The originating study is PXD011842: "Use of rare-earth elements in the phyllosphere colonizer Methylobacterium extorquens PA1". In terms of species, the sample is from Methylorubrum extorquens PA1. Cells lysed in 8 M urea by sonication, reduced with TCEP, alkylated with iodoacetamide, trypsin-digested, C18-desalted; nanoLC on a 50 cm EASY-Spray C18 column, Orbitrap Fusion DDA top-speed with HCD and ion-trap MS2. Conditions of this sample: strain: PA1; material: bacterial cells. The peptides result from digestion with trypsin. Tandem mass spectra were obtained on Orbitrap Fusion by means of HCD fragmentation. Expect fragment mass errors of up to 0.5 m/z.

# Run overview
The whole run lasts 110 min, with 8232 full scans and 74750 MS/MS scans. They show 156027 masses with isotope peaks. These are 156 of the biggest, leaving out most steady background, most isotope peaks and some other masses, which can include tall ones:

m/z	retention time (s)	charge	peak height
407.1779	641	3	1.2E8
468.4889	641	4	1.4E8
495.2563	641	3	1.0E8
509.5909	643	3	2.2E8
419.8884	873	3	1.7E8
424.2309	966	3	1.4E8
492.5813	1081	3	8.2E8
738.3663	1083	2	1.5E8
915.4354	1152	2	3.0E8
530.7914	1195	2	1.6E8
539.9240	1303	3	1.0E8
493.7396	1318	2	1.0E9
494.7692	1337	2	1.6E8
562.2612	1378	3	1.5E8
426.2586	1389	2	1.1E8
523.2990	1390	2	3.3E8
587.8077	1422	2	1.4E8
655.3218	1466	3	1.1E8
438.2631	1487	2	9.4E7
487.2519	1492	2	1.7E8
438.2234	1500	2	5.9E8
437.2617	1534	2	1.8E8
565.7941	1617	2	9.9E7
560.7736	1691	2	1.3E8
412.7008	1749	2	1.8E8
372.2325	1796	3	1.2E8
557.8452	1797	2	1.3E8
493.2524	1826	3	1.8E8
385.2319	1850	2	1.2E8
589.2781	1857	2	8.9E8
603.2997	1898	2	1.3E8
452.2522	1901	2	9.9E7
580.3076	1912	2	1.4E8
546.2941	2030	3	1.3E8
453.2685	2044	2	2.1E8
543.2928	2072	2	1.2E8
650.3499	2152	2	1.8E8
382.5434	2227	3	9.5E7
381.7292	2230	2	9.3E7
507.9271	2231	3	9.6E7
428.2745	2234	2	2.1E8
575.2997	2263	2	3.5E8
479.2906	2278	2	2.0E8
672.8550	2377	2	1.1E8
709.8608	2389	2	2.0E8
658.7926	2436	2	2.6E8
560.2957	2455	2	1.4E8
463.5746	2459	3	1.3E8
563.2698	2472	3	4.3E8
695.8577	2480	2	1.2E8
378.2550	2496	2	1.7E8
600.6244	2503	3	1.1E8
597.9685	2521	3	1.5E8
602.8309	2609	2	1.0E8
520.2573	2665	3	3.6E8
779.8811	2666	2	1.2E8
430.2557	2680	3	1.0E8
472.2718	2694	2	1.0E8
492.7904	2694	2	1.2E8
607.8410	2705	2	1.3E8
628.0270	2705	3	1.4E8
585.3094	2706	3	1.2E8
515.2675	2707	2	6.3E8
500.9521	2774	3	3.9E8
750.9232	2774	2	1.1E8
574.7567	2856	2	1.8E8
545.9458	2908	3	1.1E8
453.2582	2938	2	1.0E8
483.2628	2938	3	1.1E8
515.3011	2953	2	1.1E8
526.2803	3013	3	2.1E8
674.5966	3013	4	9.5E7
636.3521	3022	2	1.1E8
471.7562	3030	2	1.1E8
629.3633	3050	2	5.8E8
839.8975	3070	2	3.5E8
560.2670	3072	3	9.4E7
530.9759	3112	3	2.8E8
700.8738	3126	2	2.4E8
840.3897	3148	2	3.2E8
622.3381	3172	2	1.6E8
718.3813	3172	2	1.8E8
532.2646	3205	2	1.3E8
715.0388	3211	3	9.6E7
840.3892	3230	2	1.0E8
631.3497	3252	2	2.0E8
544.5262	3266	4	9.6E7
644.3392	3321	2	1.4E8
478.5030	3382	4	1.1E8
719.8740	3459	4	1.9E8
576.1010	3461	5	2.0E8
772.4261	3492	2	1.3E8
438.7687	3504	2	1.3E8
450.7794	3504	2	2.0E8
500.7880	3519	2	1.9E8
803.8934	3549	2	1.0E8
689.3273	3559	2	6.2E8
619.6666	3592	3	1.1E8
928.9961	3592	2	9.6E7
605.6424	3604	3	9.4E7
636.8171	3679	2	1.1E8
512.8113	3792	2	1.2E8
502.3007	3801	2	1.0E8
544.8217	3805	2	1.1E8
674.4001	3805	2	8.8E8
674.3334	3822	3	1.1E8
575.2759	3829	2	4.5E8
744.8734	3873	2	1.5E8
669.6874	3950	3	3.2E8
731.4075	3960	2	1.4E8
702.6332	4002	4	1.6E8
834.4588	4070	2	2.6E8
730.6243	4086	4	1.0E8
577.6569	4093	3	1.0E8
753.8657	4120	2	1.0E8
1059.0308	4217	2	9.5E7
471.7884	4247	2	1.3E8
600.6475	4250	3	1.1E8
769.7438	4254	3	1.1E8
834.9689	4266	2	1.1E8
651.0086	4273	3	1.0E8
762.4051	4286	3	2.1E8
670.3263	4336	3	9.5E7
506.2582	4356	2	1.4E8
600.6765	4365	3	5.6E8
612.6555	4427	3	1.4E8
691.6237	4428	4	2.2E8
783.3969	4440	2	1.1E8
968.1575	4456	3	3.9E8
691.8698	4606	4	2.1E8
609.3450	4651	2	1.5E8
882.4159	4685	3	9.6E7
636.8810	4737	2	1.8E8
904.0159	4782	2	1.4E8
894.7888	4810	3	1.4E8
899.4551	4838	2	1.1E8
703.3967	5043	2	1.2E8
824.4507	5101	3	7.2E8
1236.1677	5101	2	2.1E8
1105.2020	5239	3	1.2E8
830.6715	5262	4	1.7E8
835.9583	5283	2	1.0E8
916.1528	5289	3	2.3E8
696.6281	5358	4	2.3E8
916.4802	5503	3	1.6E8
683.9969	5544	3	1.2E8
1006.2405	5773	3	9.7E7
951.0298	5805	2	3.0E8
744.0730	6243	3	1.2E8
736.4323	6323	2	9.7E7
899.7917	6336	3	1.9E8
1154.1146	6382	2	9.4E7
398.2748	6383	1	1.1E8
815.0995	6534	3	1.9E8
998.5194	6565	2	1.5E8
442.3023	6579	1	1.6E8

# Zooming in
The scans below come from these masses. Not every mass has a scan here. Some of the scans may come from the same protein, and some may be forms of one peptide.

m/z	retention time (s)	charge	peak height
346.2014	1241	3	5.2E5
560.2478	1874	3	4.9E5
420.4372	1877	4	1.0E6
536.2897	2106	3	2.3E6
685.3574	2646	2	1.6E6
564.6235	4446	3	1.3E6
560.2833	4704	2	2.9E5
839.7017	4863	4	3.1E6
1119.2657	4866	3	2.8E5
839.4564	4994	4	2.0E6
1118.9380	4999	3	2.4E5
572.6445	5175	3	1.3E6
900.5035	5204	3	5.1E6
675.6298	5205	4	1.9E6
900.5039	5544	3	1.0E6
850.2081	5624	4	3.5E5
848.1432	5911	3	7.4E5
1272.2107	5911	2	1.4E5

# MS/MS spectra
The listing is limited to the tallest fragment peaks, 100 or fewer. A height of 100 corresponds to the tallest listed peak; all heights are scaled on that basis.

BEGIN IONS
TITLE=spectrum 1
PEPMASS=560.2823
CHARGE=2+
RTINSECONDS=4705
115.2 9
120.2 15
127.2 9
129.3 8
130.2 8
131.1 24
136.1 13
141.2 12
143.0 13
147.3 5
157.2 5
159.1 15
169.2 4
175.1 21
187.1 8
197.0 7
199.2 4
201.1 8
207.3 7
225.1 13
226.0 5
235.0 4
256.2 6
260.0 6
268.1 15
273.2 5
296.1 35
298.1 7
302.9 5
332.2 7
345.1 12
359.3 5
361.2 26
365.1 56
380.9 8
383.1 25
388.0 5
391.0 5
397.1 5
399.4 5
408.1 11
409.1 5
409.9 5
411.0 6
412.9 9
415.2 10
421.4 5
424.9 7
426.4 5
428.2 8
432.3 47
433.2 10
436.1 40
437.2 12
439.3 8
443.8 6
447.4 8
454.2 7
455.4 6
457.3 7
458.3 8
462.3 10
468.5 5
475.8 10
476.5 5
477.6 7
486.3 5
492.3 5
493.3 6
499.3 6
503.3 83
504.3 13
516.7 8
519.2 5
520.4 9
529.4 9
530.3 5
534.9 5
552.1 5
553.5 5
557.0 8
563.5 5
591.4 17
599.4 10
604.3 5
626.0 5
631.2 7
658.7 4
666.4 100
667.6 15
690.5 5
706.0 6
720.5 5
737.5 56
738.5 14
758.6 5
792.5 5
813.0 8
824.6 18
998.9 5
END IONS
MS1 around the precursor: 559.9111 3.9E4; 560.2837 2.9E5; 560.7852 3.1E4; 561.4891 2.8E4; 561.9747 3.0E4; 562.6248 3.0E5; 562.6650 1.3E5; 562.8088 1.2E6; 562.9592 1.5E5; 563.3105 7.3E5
Peak labels:
175.1	y(1) +R
361.2	y(2) +W
432.3	y(3) +A
503.3	y(4) +A
666.4	y(5) +Y
737.5	y(6) +A
824.6	y(7) +S
412.9	y(7)^2
225.1	b(2) +[Gln->pyro-Glu]-QL
296.1	b(3) +A
383.1	b(4) +S
454.2	b(5) +A
415.2	y(3)-17
486.3	y(4)-17
365.1	b(4)-18
436.1	b(5)-18
599.4	b(6)-18
268.1	a(3)
136.1	imm(Y)
159.1	imm(W)
433.2	y(3) iso1
504.3	y(4) iso1
667.6	y(5) iso1
738.5	y(6) iso1
Candidates:
1. [Gln->pyro-Glu]-QLASAYAAWR (confidence 99%)
From: Phosphopantetheine-binding protein (KEC54_21205, A0AAX3WDH5, Methylorubrum extorquens)

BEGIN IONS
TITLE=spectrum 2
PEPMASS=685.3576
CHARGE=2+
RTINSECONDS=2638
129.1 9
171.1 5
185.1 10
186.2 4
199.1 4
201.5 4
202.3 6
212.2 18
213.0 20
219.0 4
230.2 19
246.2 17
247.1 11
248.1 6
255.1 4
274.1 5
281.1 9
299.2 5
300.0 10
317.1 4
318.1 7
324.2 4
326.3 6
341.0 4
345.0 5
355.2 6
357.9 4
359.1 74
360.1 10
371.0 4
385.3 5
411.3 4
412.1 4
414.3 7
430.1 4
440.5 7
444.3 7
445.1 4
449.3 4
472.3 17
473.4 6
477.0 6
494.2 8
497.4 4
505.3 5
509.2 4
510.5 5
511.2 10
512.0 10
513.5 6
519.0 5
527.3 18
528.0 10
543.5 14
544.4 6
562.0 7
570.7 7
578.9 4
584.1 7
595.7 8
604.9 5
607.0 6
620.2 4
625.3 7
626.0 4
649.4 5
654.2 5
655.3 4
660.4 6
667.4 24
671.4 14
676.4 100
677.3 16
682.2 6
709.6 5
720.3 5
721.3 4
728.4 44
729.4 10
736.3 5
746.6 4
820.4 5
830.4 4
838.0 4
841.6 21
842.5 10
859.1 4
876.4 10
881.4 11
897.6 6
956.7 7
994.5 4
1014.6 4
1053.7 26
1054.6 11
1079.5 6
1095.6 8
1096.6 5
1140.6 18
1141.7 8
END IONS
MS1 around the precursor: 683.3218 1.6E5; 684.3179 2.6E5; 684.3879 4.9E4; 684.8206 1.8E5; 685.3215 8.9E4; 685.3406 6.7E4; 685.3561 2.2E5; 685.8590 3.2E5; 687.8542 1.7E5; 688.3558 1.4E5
Peak labels:
359.1	y(3) +PSR
472.3	y(4) +L
543.5	y(5) +A
671.4	y(6) +Q
728.4	y(7) +G
841.6	y(8) +L
956.7	y(9) +D
1053.7	y(10) +P
527.3	y(10)^2
1140.6	y(11) +S
230.2	b(2) +QT
317.1	b(3) +S
414.3	b(4) +P
212.2	b(2)-18
213.0	b(2)-17
299.2	b(3)-18
300.0	b(3)-17
511.2	b(5)-18
625.3	b(6)-17
881.4	b(9)-17
994.5	b(10)-17
676.4	prec-18^2
360.1	y(3) iso1
473.4	y(4) iso1
544.4	y(5) iso1
729.4	y(7) iso1
842.5	y(8) iso1
1054.6	y(10) iso1
1141.7	y(11) iso1
Candidates:
1. QTSPDLGQALPSR (confidence 99%)
From: Phosphopantetheine-binding protein (KEC54_21205, A0AAX3WDH5, Methylorubrum extorquens)

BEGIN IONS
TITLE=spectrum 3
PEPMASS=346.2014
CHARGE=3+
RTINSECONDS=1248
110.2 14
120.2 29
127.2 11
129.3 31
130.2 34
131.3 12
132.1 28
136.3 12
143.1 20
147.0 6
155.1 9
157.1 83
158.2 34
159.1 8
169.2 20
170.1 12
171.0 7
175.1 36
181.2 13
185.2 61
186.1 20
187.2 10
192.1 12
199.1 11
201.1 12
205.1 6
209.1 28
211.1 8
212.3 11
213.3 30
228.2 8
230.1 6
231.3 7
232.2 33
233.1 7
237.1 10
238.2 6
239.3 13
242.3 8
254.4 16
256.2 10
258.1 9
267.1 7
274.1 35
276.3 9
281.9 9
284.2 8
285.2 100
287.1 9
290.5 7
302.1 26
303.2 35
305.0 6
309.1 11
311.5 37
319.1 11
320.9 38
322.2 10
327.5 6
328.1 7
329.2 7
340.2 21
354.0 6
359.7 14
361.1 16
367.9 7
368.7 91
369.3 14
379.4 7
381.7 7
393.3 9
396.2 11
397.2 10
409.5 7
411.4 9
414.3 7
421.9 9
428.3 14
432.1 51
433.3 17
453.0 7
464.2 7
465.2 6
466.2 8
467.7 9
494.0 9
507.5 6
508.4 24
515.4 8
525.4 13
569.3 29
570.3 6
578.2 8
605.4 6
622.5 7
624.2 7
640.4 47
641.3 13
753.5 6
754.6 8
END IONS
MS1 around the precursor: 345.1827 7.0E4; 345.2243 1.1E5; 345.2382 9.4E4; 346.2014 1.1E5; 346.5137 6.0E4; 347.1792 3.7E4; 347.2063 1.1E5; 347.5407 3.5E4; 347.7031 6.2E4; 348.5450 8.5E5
Peak labels:
175.1	y(1) +R
232.2	y(2) +G
569.3	y(5) +HAE
285.2	y(5)^2
640.4	y(6) +A
320.9	y(6)^2
753.5	y(7) +L
185.2	b(2) +AI
284.2	b(3) +V
605.4	b(6) +LAH
303.2	b(6)^2
256.2	a(3)
157.1	y(1)-18 or a(2)
432.1	y(4) or b(9)^2
110.2	imm(H)
570.3	y(5) iso1
641.3	y(6) iso1
Candidates:
1. AIVLAHAEGR (confidence 99%)
From: Phosphopantetheine-binding protein (KEC54_21205, A0AAX3WDH5, Methylorubrum extorquens)

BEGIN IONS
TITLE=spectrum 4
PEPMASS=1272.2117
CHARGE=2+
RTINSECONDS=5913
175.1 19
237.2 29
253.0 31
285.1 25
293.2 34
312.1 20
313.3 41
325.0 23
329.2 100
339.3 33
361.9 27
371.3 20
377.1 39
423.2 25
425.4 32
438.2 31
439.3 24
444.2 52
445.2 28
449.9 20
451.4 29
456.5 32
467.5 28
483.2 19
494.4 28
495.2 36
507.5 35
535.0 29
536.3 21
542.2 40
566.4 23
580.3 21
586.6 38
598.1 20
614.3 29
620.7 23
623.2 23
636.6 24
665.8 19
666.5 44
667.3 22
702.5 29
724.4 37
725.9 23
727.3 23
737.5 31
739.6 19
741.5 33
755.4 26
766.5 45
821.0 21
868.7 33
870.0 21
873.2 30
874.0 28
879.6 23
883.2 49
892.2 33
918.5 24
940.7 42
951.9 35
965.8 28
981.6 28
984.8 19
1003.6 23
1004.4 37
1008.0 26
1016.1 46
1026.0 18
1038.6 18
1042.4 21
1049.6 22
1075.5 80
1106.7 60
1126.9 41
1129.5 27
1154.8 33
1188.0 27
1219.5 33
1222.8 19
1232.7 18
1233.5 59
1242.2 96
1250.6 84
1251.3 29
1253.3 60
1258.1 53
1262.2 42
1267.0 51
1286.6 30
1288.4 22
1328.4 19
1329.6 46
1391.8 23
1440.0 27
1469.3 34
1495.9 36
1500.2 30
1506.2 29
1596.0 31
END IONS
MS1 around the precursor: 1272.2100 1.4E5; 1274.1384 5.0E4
Peak labels:
175.1	y(1) +R
329.2	y(3) +PG
444.2	y(4) +D
614.3	y(6) +GI
727.3	y(7) +L
883.2	y(9) +GV
1154.8	y(12) +GVN[Deamidated]
1495.9	y(17)
1222.8	y(29)^2
325.0	b(4)
438.2	b(5) +I
495.2	b(6) +G
1233.5	b(16)
312.1	y(3)-17
Candidates:
1. VAGPIGGIVGGAVGGAVGGVN[Deamidated]GVLGIDPGR (confidence 60%)
2. VAGPIGGIVGGAVGGAVGGVNGVLGIDPGR isolated at M+1 (confidence 20%)
From: Uncharacterized protein (BK022_14800, A0A1S1P2Z8, Methylorubrum extorquens), if the peptide is right

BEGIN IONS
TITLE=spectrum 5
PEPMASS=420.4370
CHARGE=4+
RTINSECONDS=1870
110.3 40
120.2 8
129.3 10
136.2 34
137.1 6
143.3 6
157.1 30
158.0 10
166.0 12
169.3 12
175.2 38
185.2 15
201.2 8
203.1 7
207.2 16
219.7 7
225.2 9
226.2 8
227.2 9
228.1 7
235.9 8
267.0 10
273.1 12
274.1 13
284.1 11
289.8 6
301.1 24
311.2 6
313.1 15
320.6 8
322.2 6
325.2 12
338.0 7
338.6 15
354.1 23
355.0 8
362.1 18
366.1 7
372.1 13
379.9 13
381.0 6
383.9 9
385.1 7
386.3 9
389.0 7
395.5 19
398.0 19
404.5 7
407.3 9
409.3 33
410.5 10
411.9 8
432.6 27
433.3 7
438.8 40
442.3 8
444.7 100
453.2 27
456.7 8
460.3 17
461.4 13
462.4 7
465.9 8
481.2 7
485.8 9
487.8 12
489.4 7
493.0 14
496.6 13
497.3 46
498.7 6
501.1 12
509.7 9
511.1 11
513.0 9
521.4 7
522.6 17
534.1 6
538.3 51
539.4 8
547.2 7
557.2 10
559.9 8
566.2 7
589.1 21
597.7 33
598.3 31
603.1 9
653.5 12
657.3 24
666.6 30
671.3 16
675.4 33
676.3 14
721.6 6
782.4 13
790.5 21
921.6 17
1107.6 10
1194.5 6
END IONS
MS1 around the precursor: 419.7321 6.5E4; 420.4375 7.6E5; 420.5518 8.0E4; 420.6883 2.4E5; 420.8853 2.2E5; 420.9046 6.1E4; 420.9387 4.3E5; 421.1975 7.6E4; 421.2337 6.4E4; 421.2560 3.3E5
Peak labels:
175.2	y(1) +R
322.2	y(2) +F
409.3	y(3) +S
538.3	y(4) +E
675.4	y(5) +H
790.5	y(6) +D
921.6	y(7) +M
1107.6	y(9) +DA
1194.5	y(10) +S
597.7	y(10)^2
666.6	y(11)^2 +H
444.7	y(11)^3
185.2	b(2) +LA
379.9	b(7)^2
521.4	y(4)-17
157.1	a(2) or y(1)-18
110.3	imm(H)
120.2	imm(F)
136.2	imm(Y)
410.5	y(3) iso1
539.4	y(4) iso1
676.3	y(5) iso1
Candidates:
1. LAYHSDAMDHESFR (confidence 99%)
From: Phosphopantetheine-binding protein (KEC54_21205, A0AAX3WDH5, Methylorubrum extorquens)

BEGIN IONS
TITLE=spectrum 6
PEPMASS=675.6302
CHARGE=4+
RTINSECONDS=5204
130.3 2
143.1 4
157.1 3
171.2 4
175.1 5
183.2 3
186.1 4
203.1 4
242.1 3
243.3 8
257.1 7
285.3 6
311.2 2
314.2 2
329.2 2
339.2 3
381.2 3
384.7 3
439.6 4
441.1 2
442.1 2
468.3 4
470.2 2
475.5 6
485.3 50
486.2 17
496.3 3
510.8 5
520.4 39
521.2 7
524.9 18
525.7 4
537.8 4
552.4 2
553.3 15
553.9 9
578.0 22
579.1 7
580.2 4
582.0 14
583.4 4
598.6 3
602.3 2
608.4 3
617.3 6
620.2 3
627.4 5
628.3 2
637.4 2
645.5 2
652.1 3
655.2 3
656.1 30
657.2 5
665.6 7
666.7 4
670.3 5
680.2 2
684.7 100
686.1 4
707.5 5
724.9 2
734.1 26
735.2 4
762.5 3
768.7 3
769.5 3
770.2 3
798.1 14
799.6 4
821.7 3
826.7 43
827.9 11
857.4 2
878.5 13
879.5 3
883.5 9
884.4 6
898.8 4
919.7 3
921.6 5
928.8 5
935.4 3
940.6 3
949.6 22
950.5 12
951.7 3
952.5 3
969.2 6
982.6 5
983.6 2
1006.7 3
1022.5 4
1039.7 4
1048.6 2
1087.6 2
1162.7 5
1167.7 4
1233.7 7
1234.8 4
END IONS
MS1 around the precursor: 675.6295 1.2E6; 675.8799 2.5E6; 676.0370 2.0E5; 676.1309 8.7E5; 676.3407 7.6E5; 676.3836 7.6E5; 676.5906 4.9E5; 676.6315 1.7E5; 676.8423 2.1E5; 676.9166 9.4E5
Peak labels:
175.1	y(1) +R
485.3	y(4) +PGR
243.3	y(4)^2
883.5	y(8)
982.6	y(9) +V
520.4	y(10)^2 +G
578.0	y(11)^2 +N[Deamidated]
656.1	y(13)^2 +GV
684.7	y(14)^2 +G
734.1	y(15)^2 +V
769.5	y(16)^2 +A
798.1	y(17)^2 +G
826.7	y(18)^2 +G
552.4	b(7)
878.5	b(11)
949.6	b(12) +A
1048.6	b(13) +V
524.9	b(13)^2
553.3	b(14)^2 +G
1162.7	b(15) +G
582.0	b(15)^2
1233.7	b(16) +A
314.2	y(2)-17
468.3	y(4)-17
1087.6	b(14)-18
143.1	a(2)
486.2	y(4) iso1
879.5	b(11) iso1
884.4	y(8) iso1
950.5	b(12) iso1
983.6	y(9) iso1
1234.8	b(16) iso1
Candidates:
1. VAGPIGGIVGGAVGGAVGGVN[Deamidated]GVLGIDPGRR (confidence 98%)
From: Uncharacterized protein (BK022_14800, A0A1S1P2Z8, Methylorubrum extorquens)

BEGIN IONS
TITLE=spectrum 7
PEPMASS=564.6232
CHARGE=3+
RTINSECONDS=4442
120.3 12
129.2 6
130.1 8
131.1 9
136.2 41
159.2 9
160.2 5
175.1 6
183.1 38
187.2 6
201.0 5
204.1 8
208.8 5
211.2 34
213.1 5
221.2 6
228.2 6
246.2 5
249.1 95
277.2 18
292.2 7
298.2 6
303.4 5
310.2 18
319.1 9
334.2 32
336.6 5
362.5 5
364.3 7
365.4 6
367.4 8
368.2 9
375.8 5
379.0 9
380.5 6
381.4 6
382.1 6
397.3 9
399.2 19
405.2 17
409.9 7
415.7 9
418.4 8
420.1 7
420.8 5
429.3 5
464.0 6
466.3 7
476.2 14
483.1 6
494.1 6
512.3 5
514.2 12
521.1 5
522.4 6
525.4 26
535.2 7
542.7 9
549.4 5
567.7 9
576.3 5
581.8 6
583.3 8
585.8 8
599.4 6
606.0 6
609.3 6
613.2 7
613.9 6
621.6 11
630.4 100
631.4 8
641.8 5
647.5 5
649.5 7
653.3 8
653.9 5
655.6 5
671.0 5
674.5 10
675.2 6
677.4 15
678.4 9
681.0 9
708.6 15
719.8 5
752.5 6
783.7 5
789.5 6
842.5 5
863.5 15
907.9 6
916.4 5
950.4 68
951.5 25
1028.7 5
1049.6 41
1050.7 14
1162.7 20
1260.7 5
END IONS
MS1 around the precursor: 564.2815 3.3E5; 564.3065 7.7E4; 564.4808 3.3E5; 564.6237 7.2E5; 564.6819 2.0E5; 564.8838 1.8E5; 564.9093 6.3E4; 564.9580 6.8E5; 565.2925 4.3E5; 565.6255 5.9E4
Peak labels:
175.1	y(1) +R
399.2	y(3) +HS
514.2	y(4) +D
677.4	y(5) +Y
863.5	y(6) +W
950.4	y(7) +S
476.2	y(7)^2
1049.6	y(8) +V
525.4	y(8)^2
1162.7	y(9) +L
581.8	y(9)^2
630.4	y(10)^2 +P
708.6	y(12)^2 +GV
277.2	b(2) +LY
334.2	b(3) +G
415.7	b(8)^2
647.5	b(11)^2 +WYD
621.6	y(10)-18^2
249.1	a(2)
136.2	imm(Y)
159.2	imm(W)
951.5	y(7) iso1
1050.7	y(8) iso1
Candidates:
1. LYGVPLVSWYDHSR (confidence 99%)
From: Phosphopantetheine-binding protein (KEC54_21205, A0AAX3WDH5, Methylorubrum extorquens)

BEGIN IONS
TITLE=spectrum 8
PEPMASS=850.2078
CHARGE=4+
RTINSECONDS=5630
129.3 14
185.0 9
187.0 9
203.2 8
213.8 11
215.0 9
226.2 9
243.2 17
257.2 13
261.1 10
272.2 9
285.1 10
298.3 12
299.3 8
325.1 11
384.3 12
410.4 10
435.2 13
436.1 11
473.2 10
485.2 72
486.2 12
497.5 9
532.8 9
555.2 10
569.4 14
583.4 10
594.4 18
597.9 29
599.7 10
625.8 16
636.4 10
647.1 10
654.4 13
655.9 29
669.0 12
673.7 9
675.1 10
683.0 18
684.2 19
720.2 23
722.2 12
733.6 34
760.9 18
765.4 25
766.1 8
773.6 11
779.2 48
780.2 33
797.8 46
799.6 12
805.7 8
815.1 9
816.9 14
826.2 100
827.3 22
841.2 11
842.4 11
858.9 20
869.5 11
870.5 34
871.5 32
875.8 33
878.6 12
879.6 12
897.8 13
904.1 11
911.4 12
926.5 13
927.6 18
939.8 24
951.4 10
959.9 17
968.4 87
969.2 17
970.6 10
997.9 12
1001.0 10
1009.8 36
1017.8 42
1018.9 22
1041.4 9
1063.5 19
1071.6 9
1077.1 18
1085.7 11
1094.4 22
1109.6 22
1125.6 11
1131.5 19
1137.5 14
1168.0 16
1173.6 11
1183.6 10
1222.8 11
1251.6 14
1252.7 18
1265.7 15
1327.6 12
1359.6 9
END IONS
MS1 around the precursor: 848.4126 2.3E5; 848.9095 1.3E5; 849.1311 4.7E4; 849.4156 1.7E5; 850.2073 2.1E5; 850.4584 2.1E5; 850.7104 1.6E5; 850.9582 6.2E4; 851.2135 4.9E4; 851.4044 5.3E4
Peak labels: none
Candidates: none found

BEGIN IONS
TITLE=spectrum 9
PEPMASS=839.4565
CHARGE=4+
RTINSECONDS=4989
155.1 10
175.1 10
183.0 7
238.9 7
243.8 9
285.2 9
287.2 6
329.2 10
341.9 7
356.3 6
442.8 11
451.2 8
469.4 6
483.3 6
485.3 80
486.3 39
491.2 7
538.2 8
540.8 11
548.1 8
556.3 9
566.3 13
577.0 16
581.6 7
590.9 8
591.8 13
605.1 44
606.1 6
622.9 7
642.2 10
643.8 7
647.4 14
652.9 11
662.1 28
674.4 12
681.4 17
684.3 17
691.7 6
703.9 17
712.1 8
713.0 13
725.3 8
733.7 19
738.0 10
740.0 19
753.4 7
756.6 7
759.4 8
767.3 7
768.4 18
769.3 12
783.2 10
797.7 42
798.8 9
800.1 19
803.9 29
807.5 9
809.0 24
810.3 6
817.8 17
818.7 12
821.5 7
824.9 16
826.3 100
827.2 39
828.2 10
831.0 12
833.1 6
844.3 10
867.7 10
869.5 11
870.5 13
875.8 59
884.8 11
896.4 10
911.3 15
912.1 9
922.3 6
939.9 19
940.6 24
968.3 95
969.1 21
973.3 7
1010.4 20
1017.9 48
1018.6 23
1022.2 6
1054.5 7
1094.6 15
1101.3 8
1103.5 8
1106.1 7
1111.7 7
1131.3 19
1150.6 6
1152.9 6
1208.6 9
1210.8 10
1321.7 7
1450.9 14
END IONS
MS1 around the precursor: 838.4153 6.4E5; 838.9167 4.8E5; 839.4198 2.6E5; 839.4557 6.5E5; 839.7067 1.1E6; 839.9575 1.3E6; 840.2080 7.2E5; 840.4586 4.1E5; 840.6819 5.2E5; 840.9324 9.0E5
Relative to scan 6, the neutral mass is about 655.31 Da heavier. Recurring here: scan 6's y(1), y(4), y(15)^2, y(17)^2 and y(18)^2.
Peak labels:
175.1	y(1) +R
485.3	y(4) +PGR
733.7	y(15)^2
797.7	y(17)^2 +GA
826.3	y(18)^2 +G
875.8	y(19)^2 +V
911.3	y(20)^2 +A
939.9	y(21)^2 +G
968.3	y(22)^2 +G
1017.9	y(23)^2 +V
1131.3	y(26)^2 +GGI
329.2	b(4)
756.6	b(8)
491.2	b(11)^2 +AGP
1094.6	b(12) +I
1208.6	b(14) +GG
605.1	b(14)^2
803.9	b(19)^2
753.4	y(7)-17
Candidates:
1. GAAEGDRVAGPIGGIVGGAVGGAVGGVNGVLGIDPGRR (confidence 99%)
From: Uncharacterized protein (BK022_14800, A0A1S1P2Z8, Methylorubrum extorquens)

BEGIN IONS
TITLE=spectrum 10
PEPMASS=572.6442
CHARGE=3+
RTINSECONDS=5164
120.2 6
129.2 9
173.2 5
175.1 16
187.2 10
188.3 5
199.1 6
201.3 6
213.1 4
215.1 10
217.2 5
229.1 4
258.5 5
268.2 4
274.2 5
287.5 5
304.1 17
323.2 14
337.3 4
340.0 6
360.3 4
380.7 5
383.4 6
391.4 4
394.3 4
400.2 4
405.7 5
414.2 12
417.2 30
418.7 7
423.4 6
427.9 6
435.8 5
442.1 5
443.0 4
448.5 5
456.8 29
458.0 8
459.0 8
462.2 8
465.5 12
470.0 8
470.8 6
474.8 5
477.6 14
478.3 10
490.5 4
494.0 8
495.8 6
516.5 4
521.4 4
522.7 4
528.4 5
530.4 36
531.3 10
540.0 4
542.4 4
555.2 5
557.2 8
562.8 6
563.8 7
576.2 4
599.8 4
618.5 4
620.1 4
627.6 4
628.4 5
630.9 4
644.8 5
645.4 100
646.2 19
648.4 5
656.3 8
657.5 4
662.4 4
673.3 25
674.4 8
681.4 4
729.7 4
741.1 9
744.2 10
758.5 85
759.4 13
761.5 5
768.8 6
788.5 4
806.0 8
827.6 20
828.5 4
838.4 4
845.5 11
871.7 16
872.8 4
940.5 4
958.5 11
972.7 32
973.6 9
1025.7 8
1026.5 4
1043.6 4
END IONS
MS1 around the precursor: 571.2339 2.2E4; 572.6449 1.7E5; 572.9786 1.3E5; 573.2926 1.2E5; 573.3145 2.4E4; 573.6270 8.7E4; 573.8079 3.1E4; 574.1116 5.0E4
Peak labels:
175.1	y(1) +R
304.1	y(2) +E
417.2	y(3) +L
530.4	y(4) +L
645.4	y(5) +D
323.2	y(5)^2
758.5	y(6) +L
871.7	y(7) +L
972.7	y(8) +T
1043.6	y(9) +A
673.3	b(6)
744.2	b(7) +A
845.5	b(8) +T
958.5	b(9) +L
557.2	b(5)-17
656.3	b(6)-17
414.2	b(8)-18^2
531.3	y(4) iso1
646.2	y(5) iso1
657.5	b(6)-17 iso1
674.4	b(6) iso1
759.4	y(6) iso1
872.8	y(7) iso1
973.6	y(8) iso1
Candidates:
1. SKDENVATLLDLLER (confidence 99%)
From: a variant or close relative of Phosphopantetheine-binding protein (KEC54_21205, A0AAX3WDH5, Methylorubrum extorquens)

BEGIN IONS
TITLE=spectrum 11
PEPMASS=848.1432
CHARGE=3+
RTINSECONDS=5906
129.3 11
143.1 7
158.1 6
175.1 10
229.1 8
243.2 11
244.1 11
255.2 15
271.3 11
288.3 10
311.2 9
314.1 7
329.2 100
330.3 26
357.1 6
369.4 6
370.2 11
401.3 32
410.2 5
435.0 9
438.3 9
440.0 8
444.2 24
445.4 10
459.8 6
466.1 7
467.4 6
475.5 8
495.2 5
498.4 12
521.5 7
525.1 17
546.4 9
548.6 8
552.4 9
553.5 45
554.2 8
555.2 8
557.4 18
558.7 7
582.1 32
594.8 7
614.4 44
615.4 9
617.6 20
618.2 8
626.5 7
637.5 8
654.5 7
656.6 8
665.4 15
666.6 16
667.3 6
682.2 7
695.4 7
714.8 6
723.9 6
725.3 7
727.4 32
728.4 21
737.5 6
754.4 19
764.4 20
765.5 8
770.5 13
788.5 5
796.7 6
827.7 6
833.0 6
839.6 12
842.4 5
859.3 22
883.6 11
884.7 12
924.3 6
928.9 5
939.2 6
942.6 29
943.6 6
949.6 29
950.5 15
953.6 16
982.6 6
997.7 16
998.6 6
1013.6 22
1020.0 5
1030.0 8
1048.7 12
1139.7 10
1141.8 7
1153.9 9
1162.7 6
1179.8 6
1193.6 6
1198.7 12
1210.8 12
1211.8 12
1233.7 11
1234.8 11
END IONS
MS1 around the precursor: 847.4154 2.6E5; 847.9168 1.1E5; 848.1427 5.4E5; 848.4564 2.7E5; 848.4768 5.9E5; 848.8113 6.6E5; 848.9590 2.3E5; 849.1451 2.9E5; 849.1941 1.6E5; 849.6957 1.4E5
Against scan 6, the neutral mass is about 157.08 Da lighter. The peaks in common include that scan's b(7), b(12), b(13), b(14)^2, b(15), b(15)^2, b(16) and y(1).
Peak labels:
175.1	y(1) +R
329.2	y(3) +PG
444.2	y(4) +D
557.4	y(5) +I
614.4	y(6) +G
727.4	y(7) +L
883.6	y(9) +GV
997.7	y(10) +N
1210.8	y(13) +GGV
833.0	y(19)^2
438.3	b(5)
495.2	b(6) +G
552.4	b(7) +G
665.4	b(8) +I
949.6	b(12)
1048.7	b(13) +V
553.5	b(14)^2 +G
1162.7	b(15) +G
582.1	b(15)^2
1233.7	b(16) +A
617.6	b(16)^2
695.4	b(18)^2 +VG
723.9	b(19)^2 +G
859.3	b(22)^2 +VNG
158.1	y(1)-17
311.2	y(3)-18
1193.6	y(13)-17
788.5	y(18)-18^2
143.1	a(2)
637.5	a(8)
764.4	b(9) or b(20)-18^2
445.4	y(4) iso1
615.4	y(6) iso1
950.5	b(12) iso1
998.6	y(10) iso1
1234.8	b(16) iso1
Candidates:
1. VAGPIGGIVGGAVGGAVGGVNGVLGIDPGR (confidence 99%)
From: Uncharacterized protein (BK022_14800, A0A1S1P2Z8, Methylorubrum extorquens)

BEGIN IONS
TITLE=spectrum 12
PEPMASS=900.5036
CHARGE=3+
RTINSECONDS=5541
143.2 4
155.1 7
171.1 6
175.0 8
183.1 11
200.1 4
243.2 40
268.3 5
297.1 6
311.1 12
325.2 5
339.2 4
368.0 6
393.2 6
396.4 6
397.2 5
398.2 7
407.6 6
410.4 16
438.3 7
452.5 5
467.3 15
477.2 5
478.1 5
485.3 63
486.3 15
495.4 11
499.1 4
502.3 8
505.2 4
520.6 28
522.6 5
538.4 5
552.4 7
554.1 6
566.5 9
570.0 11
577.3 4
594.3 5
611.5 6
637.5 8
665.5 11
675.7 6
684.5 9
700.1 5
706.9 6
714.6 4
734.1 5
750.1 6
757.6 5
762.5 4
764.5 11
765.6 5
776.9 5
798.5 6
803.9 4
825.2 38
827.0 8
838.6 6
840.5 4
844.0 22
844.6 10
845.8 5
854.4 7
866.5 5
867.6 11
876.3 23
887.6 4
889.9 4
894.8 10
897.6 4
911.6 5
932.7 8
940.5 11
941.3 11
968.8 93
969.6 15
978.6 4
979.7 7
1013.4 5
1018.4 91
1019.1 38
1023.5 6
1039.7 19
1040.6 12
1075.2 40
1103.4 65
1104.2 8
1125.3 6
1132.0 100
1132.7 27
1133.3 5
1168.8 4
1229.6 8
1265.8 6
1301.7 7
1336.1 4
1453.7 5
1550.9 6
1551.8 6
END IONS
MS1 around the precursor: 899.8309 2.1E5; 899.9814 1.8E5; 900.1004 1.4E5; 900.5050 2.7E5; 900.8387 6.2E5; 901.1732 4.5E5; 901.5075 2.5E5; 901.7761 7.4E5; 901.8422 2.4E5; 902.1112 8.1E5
Same neutral mass as scan 6, at another charge, but 6 min later. The peaks in common include that scan's b(7), y(1), y(4), y(4)^2, y(10)^2, y(14)^2 and y(15)^2.
Peak labels:
175.0	y(1) +R
485.3	y(4) +PGR
243.2	y(4)^2
1039.7	y(10)
520.6	y(10)^2
684.5	y(14)^2
734.1	y(15)^2 +V
876.3	y(19)^2
911.6	y(20)^2 +A
940.5	y(21)^2 +G
968.8	y(22)^2 +G
1018.4	y(23)^2 +V
1103.4	y(25)^2 +GI
1132.0	y(26)^2 +G
825.2	y(28)^3 +PI
844.0	y(29)^3 +G
171.1	b(2) +VA
325.2	b(4) +GP
438.3	b(5) +I
495.4	b(6) +G
552.4	b(7) +G
665.5	b(8) +I
764.5	b(9) +V
866.5	y(8)-17
143.2	a(2)
200.1	a(3)
410.4	a(5)
467.3	y(4)-18 or a(6)
894.8	prec-18^3
486.3	y(4) iso1
765.6	b(9) iso1
1040.6	y(10) iso1
Candidates:
1. VAGPIGGIVGGAVGGAVGGVN[Deamidated]GVLGIDPGRR (confidence 85%)
From: Uncharacterized protein (BK022_14800, A0A1S1P2Z8, Methylorubrum extorquens)

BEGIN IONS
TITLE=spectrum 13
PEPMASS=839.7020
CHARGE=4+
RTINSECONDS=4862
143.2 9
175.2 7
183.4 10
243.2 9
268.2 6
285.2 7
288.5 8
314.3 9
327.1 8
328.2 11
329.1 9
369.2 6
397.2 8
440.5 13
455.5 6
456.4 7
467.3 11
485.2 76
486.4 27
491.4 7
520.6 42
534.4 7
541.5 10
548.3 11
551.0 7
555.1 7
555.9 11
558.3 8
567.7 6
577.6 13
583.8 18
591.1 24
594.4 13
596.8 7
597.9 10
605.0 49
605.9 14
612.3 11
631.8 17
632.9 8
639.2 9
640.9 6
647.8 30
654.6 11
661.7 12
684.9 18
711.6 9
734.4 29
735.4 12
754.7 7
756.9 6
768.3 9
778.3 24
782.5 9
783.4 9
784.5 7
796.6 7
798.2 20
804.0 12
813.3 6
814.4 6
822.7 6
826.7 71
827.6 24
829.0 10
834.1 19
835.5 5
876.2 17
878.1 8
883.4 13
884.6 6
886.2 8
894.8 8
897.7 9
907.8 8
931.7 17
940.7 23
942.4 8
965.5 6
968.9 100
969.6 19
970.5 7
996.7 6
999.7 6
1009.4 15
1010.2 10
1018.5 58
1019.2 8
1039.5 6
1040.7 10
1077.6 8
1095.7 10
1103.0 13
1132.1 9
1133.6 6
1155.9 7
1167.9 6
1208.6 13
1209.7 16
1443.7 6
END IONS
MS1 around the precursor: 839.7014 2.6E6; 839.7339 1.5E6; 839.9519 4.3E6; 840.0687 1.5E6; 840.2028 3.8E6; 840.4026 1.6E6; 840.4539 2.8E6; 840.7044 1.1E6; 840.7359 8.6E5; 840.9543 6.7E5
Against scan 9, this peptide measures about 0.98 Da heavier. Shared peaks include that scan's b(11)^2, b(14), b(14)^2, y(1), y(4), y(17)^2, y(18)^2 and y(19)^2.
Peak labels:
175.2	y(1) +R
485.2	y(4) +PGR
243.2	y(4)^2
883.4	y(8)
1039.5	y(10) +GV
520.6	y(10)^2
798.2	y(17)^2
826.7	y(18)^2 +G
876.2	y(19)^2 +V
968.9	y(22)^2 +GGA
1018.5	y(23)^2 +V
1103.0	y(25)^2 +GI
1132.1	y(26)^2 +G
491.4	b(11)^2
1208.6	b(14) +IGG
605.0	b(14)^2
661.7	b(15)^2 +I
467.3	y(4)-18
965.5	y(9)-17
639.2	b(7)-18
1077.6	b(12)-17
1133.6	b(13)-18
835.5	prec-18^4
486.4	y(4) iso1
Candidates:
1. GAAEGDRVAGPIGGIVGGAVGGAVGGVN[Deamidated]GVLGIDPGRR (confidence 90%)
From: Uncharacterized protein (BK022_14800, A0A1S1P2Z8, Methylorubrum extorquens)

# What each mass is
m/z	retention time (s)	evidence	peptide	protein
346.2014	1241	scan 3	AIVLAHAEGR	Phosphopantetheine-binding protein (A0AAX3WDH5)
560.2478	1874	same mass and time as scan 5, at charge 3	LAYHSDAMDHESFR	Phosphopantetheine-binding protein (A0AAX3WDH5)
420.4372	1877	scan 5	LAYHSDAMDHESFR	Phosphopantetheine-binding protein (A0AAX3WDH5)
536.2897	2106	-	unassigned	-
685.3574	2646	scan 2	QTSPDLGQALPSR	Phosphopantetheine-binding protein (A0AAX3WDH5)
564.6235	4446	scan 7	LYGVPLVSWYDHSR	Phosphopantetheine-binding protein (A0AAX3WDH5)
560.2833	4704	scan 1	[Gln->pyro-Glu]-QLASAYAAWR	Phosphopantetheine-binding protein (A0AAX3WDH5)
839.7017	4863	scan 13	GAAEGDRVAGPIGGIVGGAVGGAVGGVN[Deamidated]GVLGIDPGRR	Uncharacterized protein (A0A1S1P2Z8)
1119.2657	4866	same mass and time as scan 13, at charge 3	GAAEGDRVAGPIGGIVGGAVGGAVGGVN[Deamidated]GVLGIDPGRR	Uncharacterized protein (A0A1S1P2Z8)
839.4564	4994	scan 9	GAAEGDRVAGPIGGIVGGAVGGAVGGVNGVLGIDPGRR	Uncharacterized protein (A0A1S1P2Z8)
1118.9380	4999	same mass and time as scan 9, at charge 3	GAAEGDRVAGPIGGIVGGAVGGAVGGVNGVLGIDPGRR	Uncharacterized protein (A0A1S1P2Z8)
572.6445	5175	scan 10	SKDENVATLLDLLER	a variant or close relative of Phosphopantetheine-binding protein (A0AAX3WDH5)
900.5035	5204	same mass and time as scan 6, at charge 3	VAGPIGGIVGGAVGGAVGGVN[Deamidated]GVLGIDPGRR	Uncharacterized protein (A0A1S1P2Z8)
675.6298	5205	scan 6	VAGPIGGIVGGAVGGAVGGVN[Deamidated]GVLGIDPGRR	Uncharacterized protein (A0A1S1P2Z8)
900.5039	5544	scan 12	VAGPIGGIVGGAVGGAVGGVN[Deamidated]GVLGIDPGRR	Uncharacterized protein (A0A1S1P2Z8)
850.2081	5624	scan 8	unassigned	-
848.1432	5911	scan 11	VAGPIGGIVGGAVGGAVGGVNGVLGIDPGR	Uncharacterized protein (A0A1S1P2Z8)
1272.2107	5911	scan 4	VAGPIGGIVGGAVGGAVGGVN[Deamidated]GVLGIDPGR (uncertain)	Uncharacterized protein (A0A1S1P2Z8), if the peptide is right

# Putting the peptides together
- Scans 1, 2, 3, 5, 7 and 10: 6 peptides of Phosphopantetheine-binding protein (KEC54_21205, A0AAX3WDH5, Methylorubrum extorquens) or of its close relatives.
- Scans 6, 9, 11, 12 and 13: 3 peptides of Uncharacterized protein (BK022_14800, A0A1S1P2Z8, Methylorubrum extorquens). These scans cover residues 34-71 of its 96 residues. Scan 4 may belong here too.